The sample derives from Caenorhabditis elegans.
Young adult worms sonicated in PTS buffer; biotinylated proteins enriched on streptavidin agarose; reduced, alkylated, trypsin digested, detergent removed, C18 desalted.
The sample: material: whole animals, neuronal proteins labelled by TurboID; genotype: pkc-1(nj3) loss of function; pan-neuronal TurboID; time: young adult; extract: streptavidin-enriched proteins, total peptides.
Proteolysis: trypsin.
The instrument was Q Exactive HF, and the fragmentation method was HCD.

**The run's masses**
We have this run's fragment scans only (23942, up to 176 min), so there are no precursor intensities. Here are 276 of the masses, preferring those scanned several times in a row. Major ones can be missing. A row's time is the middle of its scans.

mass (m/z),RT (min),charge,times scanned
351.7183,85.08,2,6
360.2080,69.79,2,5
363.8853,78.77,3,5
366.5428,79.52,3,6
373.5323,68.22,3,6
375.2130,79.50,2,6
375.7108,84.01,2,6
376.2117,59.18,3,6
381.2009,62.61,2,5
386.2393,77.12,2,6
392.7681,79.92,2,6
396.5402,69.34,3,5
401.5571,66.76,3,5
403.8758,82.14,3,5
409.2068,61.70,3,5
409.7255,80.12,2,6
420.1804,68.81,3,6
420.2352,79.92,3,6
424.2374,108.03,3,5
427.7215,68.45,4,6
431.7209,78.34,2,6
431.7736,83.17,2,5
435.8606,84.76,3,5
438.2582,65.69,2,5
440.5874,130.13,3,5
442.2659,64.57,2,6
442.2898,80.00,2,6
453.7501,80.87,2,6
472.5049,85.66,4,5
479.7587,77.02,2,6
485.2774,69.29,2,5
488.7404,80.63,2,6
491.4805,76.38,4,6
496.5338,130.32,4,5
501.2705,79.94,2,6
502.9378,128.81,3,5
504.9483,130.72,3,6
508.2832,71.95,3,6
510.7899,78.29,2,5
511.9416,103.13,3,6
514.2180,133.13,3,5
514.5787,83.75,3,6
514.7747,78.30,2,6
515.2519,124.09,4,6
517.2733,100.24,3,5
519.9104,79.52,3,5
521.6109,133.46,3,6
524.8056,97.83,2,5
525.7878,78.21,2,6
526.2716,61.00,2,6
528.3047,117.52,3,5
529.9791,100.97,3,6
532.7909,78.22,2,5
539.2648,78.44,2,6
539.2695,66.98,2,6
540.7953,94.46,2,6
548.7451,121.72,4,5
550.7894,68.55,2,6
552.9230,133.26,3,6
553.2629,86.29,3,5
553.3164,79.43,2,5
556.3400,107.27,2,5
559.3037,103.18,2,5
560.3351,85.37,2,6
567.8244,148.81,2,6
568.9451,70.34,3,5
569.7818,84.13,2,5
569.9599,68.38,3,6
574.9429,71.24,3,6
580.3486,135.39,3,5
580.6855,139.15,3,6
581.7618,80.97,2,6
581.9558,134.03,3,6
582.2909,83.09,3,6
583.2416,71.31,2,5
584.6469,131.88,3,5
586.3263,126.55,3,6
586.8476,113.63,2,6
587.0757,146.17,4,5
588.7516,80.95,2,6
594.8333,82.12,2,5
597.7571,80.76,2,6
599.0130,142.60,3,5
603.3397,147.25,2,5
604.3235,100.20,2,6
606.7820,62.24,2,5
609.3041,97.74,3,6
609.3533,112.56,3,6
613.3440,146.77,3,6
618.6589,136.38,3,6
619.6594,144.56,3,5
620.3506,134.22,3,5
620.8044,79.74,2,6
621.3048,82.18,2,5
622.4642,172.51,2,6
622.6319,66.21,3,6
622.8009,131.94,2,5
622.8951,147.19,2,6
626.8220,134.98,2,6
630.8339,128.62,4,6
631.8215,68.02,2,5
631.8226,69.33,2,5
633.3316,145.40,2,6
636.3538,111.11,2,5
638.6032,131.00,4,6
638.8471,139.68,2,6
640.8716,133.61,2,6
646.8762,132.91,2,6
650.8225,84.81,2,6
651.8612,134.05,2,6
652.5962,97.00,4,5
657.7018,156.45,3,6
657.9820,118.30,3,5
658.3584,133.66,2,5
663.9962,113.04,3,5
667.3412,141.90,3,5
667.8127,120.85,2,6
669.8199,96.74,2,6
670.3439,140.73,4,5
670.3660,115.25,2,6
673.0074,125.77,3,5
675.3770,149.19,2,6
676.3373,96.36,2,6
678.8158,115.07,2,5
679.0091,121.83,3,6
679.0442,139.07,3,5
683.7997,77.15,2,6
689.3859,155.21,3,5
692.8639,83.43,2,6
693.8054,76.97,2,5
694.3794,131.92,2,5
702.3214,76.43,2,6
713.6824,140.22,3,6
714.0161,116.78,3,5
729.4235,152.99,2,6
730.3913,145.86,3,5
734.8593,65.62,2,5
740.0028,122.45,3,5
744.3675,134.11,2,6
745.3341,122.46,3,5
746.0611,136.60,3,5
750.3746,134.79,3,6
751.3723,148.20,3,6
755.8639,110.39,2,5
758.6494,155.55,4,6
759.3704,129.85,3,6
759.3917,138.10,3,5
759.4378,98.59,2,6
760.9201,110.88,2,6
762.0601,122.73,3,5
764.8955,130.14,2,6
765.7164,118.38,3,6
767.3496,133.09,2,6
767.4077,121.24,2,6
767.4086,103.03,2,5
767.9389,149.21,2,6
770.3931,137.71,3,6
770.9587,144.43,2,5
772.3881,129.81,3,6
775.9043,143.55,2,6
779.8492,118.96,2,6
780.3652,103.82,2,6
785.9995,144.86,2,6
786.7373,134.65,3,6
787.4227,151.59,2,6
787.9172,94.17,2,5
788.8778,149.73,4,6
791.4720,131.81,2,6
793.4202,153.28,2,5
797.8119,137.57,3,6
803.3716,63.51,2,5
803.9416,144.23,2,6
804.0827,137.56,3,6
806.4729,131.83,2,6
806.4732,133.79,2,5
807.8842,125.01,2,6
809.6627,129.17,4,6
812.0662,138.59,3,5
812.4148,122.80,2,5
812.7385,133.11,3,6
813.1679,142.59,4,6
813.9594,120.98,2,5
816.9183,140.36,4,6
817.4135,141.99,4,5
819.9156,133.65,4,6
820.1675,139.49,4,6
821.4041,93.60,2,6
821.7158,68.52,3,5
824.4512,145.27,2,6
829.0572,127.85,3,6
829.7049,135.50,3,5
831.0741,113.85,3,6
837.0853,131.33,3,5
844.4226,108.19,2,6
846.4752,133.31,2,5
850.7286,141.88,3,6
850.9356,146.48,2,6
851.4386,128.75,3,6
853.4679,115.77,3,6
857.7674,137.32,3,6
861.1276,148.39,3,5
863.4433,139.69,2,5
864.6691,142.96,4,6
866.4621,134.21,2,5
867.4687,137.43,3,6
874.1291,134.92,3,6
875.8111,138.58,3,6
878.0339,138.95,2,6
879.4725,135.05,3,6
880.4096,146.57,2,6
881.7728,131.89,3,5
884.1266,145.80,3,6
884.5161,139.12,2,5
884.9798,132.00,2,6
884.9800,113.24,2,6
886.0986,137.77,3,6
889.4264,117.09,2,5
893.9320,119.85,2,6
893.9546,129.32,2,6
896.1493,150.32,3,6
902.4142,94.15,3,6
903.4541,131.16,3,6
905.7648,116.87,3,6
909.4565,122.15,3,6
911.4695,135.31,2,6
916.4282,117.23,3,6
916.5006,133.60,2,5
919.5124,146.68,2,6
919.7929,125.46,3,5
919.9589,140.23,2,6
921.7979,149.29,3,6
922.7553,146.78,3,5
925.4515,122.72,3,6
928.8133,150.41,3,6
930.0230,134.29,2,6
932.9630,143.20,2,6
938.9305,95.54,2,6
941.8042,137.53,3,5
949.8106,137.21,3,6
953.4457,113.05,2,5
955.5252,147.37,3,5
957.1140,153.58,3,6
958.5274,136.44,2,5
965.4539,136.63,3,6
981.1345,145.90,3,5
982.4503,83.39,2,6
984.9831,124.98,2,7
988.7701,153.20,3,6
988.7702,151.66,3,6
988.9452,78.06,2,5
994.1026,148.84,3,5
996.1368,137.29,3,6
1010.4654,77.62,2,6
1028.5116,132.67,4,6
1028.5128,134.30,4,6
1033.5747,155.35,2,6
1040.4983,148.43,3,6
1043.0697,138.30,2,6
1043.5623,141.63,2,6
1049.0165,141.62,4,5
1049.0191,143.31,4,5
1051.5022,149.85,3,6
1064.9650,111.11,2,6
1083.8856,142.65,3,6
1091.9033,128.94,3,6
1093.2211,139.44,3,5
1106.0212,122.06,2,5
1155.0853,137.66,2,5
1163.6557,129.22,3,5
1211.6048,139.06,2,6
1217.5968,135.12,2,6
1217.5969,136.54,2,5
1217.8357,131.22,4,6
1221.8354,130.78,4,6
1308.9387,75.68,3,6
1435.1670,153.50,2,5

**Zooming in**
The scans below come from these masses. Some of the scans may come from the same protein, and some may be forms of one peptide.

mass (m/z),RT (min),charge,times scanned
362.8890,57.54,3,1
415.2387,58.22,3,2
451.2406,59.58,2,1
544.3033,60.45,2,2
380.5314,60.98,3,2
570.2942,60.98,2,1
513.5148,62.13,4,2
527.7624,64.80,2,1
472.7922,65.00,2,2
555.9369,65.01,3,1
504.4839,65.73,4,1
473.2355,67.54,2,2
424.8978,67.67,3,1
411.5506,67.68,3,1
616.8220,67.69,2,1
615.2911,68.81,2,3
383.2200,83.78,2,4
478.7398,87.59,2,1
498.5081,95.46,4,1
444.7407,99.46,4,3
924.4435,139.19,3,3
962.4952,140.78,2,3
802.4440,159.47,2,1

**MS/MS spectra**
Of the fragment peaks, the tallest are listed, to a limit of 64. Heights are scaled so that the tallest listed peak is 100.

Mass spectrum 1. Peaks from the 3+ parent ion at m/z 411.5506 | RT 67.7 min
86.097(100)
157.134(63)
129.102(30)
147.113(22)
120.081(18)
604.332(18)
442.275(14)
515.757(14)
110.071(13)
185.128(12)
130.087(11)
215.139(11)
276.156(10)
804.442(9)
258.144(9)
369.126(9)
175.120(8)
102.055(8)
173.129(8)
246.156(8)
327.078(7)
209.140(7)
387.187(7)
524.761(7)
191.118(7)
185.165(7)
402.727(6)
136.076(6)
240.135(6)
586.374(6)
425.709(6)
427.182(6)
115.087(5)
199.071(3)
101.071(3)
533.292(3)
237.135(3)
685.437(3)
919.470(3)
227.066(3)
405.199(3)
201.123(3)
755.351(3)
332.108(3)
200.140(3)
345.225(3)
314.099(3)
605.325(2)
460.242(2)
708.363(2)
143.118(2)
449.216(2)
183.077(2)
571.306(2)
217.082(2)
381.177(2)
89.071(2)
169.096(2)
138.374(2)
Best hit: ALEDSLAKEEK (confidence 0.99)
From: Myosin-4 (unc-54, P02566)
Ions assigned:
  147.113 y1
  276.156 y2
  405.199 y3
  533.292 y4
  604.332 y5
  804.442 y7
  402.727 y7²⁺
  919.470 y8
  460.242 y8²⁺
  524.761 y9²⁺
  185.128 b2
  129.102 y1-H2O
  130.087 y1-NH3
  258.144 y2-H2O
  387.187 y3-H2O
  515.757 y9-H2O²⁺
  157.134 a2
  173.129 int SL-CO
  200.140 int AK
  201.123 int SL
  314.099 int EDS-H2O
  332.108 int EDS
  86.097 imm. L/I
  102.055 imm. E

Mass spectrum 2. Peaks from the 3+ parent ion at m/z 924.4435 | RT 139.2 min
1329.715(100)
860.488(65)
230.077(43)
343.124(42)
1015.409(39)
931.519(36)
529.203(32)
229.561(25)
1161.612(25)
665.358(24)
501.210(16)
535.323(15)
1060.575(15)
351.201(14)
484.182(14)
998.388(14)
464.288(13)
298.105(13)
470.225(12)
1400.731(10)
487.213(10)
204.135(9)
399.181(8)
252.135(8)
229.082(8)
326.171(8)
Best hit: [Acetyl]-ADNWGSENVVADAAPATEAPEVALFGK (confidence 0.99)
From: Small ribosomal subunit protein uS7 (rps-5, P49041)
Ions assigned:
  204.135 y2
  351.201 y3
  464.288 y4
  535.323 y5
  860.488 y8
  931.519 y9
  1060.575 y10
  1161.612 y11
  1329.715 y13
  665.358 y13²⁺
  1400.731 y14
  229.082 b2
  343.124 b3
  529.203 b4
  1015.409 b9
  998.388 b9-NH3
  501.210 a4
  230.077 int DN
  326.171 int PEV
  470.225 int PATEA

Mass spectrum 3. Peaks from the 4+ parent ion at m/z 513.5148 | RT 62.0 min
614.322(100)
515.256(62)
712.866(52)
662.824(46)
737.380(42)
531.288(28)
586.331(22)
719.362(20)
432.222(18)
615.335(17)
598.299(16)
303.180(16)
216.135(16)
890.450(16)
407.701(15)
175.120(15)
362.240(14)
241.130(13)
Best hit: TREQVLEDQSKPYDSKK (confidence 0.90)
From: Myosin-4 (unc-54, P02566)
Ions assigned:
  362.240 y3
  737.380 y6
  598.299 y10²⁺
  662.824 y11²⁺
  719.362 y12²⁺
  515.256 b4
  614.322 b5
  241.130 b2-NH3
  586.331 a5
  216.135 int SK

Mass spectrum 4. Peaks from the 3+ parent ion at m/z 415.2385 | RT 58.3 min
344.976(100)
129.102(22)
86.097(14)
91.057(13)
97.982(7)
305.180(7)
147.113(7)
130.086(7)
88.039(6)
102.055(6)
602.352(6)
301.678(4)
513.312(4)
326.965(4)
Best hit: RKLDEPTVASK (confidence 0.90)
From: Nucleolin homolog 1 (nucl-1, O45181)
Ions assigned:
  147.113 y1
  305.180 y3
  602.352 y6
  301.678 y6²⁺
  513.312 b4
  129.102 y1-H2O
  130.086 y1-NH3
  86.097 imm. L/I
  88.039 imm. D
  102.055 imm. E

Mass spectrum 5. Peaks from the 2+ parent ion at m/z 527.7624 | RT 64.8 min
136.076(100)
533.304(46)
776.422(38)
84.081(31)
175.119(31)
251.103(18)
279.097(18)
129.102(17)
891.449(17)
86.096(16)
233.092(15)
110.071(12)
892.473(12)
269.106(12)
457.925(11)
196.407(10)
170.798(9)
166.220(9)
Best hit: YDGSVTASVR (confidence 0.90)
From: Patronin (microtubule-binding protein) homolog (ptrn-1, U4PAZ9)
Ions assigned:
  175.119 y1
  533.304 y5
  776.422 y8
  891.449 y9
  279.097 b2
  251.103 a2
  136.076 imm. Y

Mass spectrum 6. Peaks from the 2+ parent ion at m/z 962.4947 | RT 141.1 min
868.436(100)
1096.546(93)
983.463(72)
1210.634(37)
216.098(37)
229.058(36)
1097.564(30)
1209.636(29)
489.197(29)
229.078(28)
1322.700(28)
Best hit: NTSADILLLDGVTC[Carbamidomethyl]LYR (confidence 0.90)
From: Probable coatomer subunit zeta (copz-1, O17901)
Ions assigned:
  868.436 y7
  983.463 y8
  1096.546 y9
  1209.636 y10
  1322.700 y11
  216.098 b2
  489.197 b5
  1210.634 y10 13C

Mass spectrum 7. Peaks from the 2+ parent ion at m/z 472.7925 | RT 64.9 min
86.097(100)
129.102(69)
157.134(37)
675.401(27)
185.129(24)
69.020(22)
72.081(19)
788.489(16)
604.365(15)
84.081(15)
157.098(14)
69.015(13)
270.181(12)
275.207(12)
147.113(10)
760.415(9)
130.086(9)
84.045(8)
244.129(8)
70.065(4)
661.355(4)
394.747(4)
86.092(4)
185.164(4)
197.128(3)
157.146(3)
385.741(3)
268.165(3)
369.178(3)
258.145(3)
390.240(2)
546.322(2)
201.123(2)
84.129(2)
Best hit: GVIATIDKK (confidence 0.99)
From: Tr-type G domain-containing protein (erfa-3, O45622)
Ions assigned:
  147.113 y1
  275.207 y2
  604.365 y5
  675.401 y6
  788.489 y7
  394.747 y7²⁺
  157.098 b2
  270.181 b3
  130.086 y1-NH3
  385.741 y7-H2O²⁺
  129.102 a2
  157.134 int IA-CO
  185.129 int IA
  244.129 int DK
  72.081 imm. V
  84.081 imm. K-NH3
  86.097 imm. L/I

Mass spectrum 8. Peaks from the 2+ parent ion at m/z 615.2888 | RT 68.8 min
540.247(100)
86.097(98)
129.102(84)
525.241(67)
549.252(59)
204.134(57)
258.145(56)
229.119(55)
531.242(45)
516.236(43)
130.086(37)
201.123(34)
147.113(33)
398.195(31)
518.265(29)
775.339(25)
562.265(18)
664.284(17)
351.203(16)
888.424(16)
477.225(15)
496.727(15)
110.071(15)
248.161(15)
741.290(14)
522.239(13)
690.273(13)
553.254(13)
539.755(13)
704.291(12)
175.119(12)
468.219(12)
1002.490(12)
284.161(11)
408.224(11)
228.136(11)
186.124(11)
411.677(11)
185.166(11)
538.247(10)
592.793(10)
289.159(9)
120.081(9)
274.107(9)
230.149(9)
Best hit: no reliable match

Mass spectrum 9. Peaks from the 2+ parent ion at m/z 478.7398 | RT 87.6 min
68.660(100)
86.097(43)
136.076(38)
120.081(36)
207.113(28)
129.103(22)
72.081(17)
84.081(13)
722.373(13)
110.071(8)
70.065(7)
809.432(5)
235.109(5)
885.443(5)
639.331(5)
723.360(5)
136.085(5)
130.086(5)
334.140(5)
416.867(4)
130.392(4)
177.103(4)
Best hit: AYDFALEK (confidence 0.55); else another sequence or form (confidence 0.45)
From: Cleavage stimulation factor (Q18907), if the peptide is right
Ions assigned:
  722.373 y6
  885.443 y7
  235.109 b2
  129.103 y1-H2O
  130.086 y1-NH3
  207.113 a2
  334.140 int DFA
  84.081 imm. K-NH3
  86.097 imm. L/I
  120.081 imm. F
  136.076 imm. Y

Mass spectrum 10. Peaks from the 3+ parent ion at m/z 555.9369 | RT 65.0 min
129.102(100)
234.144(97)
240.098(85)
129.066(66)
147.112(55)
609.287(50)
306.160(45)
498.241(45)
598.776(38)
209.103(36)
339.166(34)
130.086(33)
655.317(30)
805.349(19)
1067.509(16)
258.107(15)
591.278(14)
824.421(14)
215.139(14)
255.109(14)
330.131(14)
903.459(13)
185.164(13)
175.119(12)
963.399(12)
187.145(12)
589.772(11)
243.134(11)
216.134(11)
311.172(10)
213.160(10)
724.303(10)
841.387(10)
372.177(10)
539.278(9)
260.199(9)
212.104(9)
Best hit: EQVLEDQSKPYDSK (confidence 0.99)
From: Myosin-4 (unc-54, P02566)
Ions assigned:
  147.112 y1
  234.144 y2
  609.287 y5
  824.421 y7
  1067.509 y9
  598.776 y10²⁺
  655.317 y11²⁺
  258.107 b2
  129.102 y1-H2O
  130.086 y1-NH3
  216.134 y2-H2O
  591.278 y5-H2O
  589.772 y10-H2O²⁺
  240.098 b2-H2O
  339.166 b3-H2O
  185.164 int VL-CO
  213.160 int VL
  215.139 int LE-CO
  243.134 int LE

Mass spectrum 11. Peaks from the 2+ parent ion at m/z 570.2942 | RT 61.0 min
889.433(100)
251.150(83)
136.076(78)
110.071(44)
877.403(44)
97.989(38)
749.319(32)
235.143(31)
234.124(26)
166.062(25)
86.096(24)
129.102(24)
Best hit: LHSENGDLVR (confidence 0.60); else another sequence or form (confidence 0.40)
From: Myosin-4 (unc-54, P02566), if the peptide is right
Ions assigned:
  889.433 y8
  251.150 b2
  86.096 imm. L/I
  110.071 imm. H

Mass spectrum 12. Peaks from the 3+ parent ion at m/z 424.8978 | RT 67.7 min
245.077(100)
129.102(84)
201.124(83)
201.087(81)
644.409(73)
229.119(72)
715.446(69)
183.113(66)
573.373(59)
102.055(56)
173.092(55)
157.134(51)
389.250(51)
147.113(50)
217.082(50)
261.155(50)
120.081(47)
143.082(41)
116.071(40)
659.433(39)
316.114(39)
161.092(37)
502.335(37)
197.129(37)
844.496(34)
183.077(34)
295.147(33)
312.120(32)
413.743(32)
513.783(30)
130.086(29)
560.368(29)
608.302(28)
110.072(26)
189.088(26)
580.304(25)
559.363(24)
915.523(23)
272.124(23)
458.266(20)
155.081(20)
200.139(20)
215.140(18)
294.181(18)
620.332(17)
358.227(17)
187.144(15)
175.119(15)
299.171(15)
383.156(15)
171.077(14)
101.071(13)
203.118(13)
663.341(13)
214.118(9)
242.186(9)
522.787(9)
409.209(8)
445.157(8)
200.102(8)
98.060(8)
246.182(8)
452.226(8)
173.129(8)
Best hit: LDEAEAAALKGGK (confidence 0.99)
From: Myosin-4 (unc-54, P02566)
Ions assigned:
  147.113 y1
  261.155 y3
  389.250 y4
  502.335 y5
  573.373 y6
  644.409 y7
  715.446 y8
  358.227 y8²⁺
  844.496 y9
  915.523 y10
  458.266 y10²⁺
  522.787 y11²⁺
  580.304 y12²⁺
  229.119 b2
  129.102 y1-H2O
  130.086 y1-NH3
  413.743 y9-H2O²⁺
  513.783 y11-H2O²⁺
  201.124 a2
  214.118 int AAA
  272.124 int AEA
  316.114 int DEA
  445.157 int DEAE
  102.055 imm. E

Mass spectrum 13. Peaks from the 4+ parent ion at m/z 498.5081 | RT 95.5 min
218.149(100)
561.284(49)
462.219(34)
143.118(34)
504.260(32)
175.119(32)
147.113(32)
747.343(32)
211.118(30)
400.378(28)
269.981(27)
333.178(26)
Best hit: ARFEGEGLLKADELEDAK (confidence 0.90)
From: Myosin-4 (unc-54, P02566)
Ions assigned:
  147.113 y1
  218.149 y2
  333.178 y3
  462.219 y4
  504.260 b4
  561.284 b5
  747.343 b7
  211.118 b2-NH3

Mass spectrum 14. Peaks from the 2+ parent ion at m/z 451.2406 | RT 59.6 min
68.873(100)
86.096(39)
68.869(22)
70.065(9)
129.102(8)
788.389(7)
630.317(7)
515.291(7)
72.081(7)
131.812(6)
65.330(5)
Best hit: ISADAATPR (confidence 0.90)
From: Splicing factor 3B subunit 1 domain-containing protein (sftb-1, G5EEQ8)
Ions assigned:
  515.291 y5
  788.389 y8
  630.317 b7
  70.065 imm. P
  86.096 imm. L/I

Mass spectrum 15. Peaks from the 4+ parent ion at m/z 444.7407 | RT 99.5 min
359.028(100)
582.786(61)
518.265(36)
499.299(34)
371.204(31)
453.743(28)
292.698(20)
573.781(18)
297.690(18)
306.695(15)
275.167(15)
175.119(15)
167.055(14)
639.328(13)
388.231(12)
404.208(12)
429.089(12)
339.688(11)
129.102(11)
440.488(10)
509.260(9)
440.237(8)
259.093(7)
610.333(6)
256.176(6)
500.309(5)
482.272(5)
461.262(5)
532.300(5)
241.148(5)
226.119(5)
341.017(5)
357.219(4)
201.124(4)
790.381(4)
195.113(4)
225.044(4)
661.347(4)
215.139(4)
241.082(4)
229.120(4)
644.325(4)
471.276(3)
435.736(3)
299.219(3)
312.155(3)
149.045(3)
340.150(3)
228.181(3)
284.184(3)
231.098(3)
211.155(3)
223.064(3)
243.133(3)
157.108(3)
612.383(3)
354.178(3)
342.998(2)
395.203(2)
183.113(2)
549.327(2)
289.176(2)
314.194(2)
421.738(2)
Best hit: none found

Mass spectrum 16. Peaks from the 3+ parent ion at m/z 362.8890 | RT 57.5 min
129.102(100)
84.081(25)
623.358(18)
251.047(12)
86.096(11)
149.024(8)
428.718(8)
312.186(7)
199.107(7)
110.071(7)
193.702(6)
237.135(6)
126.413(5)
Best hit: KKPESELKK (confidence 0.60); else another sequence or form (confidence 0.40)
From: Protein aaim-1 (aaim-1, Q5WRS0), if the peptide is right
Ions assigned:
  129.102 b2²⁺
  84.081 imm. K-NH3
  86.096 imm. L/I

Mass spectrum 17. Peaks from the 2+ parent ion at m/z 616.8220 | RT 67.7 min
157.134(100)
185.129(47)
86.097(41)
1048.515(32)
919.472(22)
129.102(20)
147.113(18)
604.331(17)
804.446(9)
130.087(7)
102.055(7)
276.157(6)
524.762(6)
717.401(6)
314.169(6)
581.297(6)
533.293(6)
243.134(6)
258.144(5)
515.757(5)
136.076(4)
Same neutral mass as scan 1, at another charge and at about the same time. Shared peaks include scan 1's b2, y1, y2, y4, y5, y7, y8 and y9²⁺.
Best hit: ALEDSLAKEEK (confidence 0.99)
From: Myosin-4 (unc-54, P02566)
Ions assigned:
  147.113 y1
  276.157 y2
  533.293 y4
  604.331 y5
  804.446 y7
  919.472 y8
  1048.515 y9
  524.762 y9²⁺
  581.297 y10²⁺
  185.129 b2
  314.169 b3
  129.102 y1-H2O
  130.087 y1-NH3
  258.144 y2-H2O
  515.757 y9-H2O²⁺
  157.134 a2
  243.134 int LE
  86.097 imm. L/I
  102.055 imm. E

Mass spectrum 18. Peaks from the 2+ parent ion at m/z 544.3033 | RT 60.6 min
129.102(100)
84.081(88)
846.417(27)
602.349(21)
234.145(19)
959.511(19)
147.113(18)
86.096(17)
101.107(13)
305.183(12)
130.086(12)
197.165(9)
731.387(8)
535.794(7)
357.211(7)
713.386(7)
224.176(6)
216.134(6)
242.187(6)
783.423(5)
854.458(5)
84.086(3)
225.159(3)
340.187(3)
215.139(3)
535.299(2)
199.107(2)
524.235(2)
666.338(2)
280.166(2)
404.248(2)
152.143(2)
Relative to scan 4, this peptide measures about 156.10 Da lighter. Recurring here: scan 4's y1, y3 and y6. Shifted by that mass: that scan's b4 to 357.211 (b3 here).
Best hit: KLDEPTVASK (confidence 0.99)
From: Nucleolin homolog 1 (nucl-1, O45181)
Ions assigned:
  147.113 y1
  234.145 y2
  305.183 y3
  404.248 y4
  602.349 y6
  731.387 y7
  846.417 y8
  959.511 y9
  242.187 b2
  357.211 b3
  783.423 b7
  854.458 b8
  129.102 y1-H2O
  130.086 y1-NH3
  216.134 y2-H2O
  713.386 y7-H2O
  224.176 b2-H2O
  225.159 b2-NH3
  340.187 b3-NH3
  666.338 b6-H2O
  101.107 a1
  535.299 precursor-H2O²⁺
  535.794 precursor-NH3²⁺
  199.107 int PT
  84.081 imm. K-NH3
  86.096 imm. L/I

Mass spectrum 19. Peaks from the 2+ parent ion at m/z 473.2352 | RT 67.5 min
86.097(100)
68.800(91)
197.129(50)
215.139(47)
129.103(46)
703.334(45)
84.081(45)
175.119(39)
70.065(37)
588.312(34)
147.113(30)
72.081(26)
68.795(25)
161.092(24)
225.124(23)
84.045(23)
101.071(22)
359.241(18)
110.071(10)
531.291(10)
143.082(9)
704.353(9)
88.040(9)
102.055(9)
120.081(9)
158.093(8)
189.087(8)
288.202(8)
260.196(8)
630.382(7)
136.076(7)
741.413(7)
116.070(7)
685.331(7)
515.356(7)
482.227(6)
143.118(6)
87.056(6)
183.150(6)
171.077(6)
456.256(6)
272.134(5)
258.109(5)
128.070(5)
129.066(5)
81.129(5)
Best hit: ELDGGDALR (confidence 0.99)
From: Thioredoxin domain-containing protein (C35B1.5, O45060)
Ions assigned:
  175.119 y1
  288.202 y2
  359.241 y3
  531.291 y5
  588.312 y6
  703.334 y7
  158.093 y1-NH3
  456.256 y4-H2O
  685.331 y7-H2O
  225.124 b2-H2O
  102.055 a1
  215.139 a2
  84.045 imm. E-H2O
  86.097 imm. L/I
  88.040 imm. D

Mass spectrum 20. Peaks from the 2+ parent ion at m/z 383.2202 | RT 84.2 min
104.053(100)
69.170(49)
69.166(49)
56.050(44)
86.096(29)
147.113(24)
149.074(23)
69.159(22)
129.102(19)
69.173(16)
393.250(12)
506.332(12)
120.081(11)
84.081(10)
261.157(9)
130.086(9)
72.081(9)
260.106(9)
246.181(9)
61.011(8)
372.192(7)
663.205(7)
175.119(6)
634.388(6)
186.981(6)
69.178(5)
Best hit: unidentified

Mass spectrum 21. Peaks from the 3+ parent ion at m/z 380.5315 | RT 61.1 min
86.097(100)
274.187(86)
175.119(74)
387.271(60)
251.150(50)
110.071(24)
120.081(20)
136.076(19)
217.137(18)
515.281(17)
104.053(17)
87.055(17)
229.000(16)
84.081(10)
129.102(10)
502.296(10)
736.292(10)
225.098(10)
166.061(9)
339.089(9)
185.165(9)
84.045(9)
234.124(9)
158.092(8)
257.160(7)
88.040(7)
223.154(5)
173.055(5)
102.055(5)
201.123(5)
Best hit: LHSENGDLVR (confidence 0.99)
From: Myosin-4 (unc-54, P02566)
Ions assigned:
  175.119 y1
  274.187 y2
  387.271 y3
  502.296 y4
  251.150 b2
  158.092 y1-NH3
  257.160 y2-NH3
  736.292 b7-NH3
  223.154 a2
  173.055 int GD
  225.098 int HS
  84.045 imm. E-H2O
  86.097 imm. L/I
  87.055 imm. N
  88.040 imm. D
  102.055 imm. E
  110.071 imm. H

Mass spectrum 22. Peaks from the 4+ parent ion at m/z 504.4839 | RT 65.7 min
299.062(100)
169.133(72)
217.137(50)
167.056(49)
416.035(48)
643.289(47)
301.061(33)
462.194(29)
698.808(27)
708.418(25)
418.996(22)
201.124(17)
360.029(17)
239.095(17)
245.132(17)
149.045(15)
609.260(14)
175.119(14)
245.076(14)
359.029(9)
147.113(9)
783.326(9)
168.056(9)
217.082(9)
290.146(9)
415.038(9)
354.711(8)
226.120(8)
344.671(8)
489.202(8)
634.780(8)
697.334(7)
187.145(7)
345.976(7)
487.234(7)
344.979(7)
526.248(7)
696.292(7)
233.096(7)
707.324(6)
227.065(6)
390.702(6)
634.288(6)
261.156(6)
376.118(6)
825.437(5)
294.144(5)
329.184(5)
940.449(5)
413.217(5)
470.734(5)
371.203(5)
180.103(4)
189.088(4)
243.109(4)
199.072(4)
Best hit: LMEDLQSEEDKGNHQNK (confidence 0.99)
From: Myosin-4 (unc-54, P02566)
Ions assigned:
  147.113 y1
  261.156 y2
  697.334 y6
  825.437 y7
  413.217 y7²⁺
  940.449 y8
  470.734 y8²⁺
  643.289 y11²⁺
  707.324 y12²⁺
  245.132 b2
  489.202 b4
  371.203 y3-H2O
  526.248 y9-H2O²⁺
  634.288 y11-H2O²⁺
  634.780 y11-NH3²⁺
  698.808 y12-NH3²⁺
  217.137 a2
  329.184 int LQS
  376.118 int MED

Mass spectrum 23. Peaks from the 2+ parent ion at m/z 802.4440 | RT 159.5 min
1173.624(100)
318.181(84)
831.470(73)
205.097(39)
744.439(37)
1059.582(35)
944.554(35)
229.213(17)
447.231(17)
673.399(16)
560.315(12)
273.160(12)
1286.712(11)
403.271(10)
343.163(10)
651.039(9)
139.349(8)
Best hit: FGLINDLSALLNTGR (confidence 0.99)
From: Puromycin-sensitive aminopeptidase (pam-1, Q4TT88)
Ions assigned:
  447.231 y4
  560.315 y5
  673.399 y6
  744.439 y7
  831.470 y8
  944.554 y9
  1059.582 y10
  1173.624 y11
  1286.712 y12
  205.097 b2
  318.181 b3
  343.163 int IND

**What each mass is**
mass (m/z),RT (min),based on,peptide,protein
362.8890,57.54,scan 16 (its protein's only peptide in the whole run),KKPESELKK (uncertain),"aaim-1, if the peptide is right (rests on one peptide)"
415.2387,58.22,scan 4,RKLDEPTVASK,nucl-1
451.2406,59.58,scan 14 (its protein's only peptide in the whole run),ISADAATPR,sftb-1 (rests on one peptide)
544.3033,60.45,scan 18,KLDEPTVASK,nucl-1
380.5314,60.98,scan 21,LHSENGDLVR,unc-54
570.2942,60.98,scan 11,LHSENGDLVR (uncertain),"unc-54, if the peptide is right"
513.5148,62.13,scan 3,TREQVLEDQSKPYDSKK,unc-54
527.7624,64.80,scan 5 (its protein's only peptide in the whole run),YDGSVTASVR,ptrn-1 (rests on one peptide)
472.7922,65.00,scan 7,GVIATIDKK,erfa-3
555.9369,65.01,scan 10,EQVLEDQSKPYDSK,unc-54
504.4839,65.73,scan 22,LMEDLQSEEDKGNHQNK,unc-54
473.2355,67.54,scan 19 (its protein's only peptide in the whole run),ELDGGDALR,C35B1.5 (rests on one peptide)
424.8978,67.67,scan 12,LDEAEAAALKGGK,unc-54
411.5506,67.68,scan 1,ALEDSLAKEEK,unc-54
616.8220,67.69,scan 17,ALEDSLAKEEK,unc-54
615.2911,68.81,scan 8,no label,-
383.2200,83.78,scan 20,no label,-
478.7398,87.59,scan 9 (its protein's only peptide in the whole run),AYDFALEK (uncertain),"Cleavage stimulation factor (Q18907), if the peptide is right (rests on one peptide)"
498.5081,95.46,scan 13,ARFEGEGLLKADELEDAK,unc-54
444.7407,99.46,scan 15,no label,-
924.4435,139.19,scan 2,[Acetyl]-ADNWGSENVVADAAPATEAPEVALFGK,rps-5
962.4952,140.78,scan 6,NTSADILLLDGVTC[Carbamidomethyl]LYR,copz-1
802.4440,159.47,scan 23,FGLINDLSALLNTGR,pam-1

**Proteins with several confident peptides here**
- Scans 1, 3, 10, 12, 13, 17, 21 and 22: 7 peptides of Myosin-4 (unc-54, P02566). These scans cover residues 15-31, 867-877, 1015-1031, 1289-1298, 1382-1399 and 1806-1818 of its 1963 residues. Scan 11 may belong here too.
- Scans 4 and 18: 2 peptides of Nucleolin homolog 1 (nucl-1, O45181). These scans cover residues 520-530 of its 798 residues.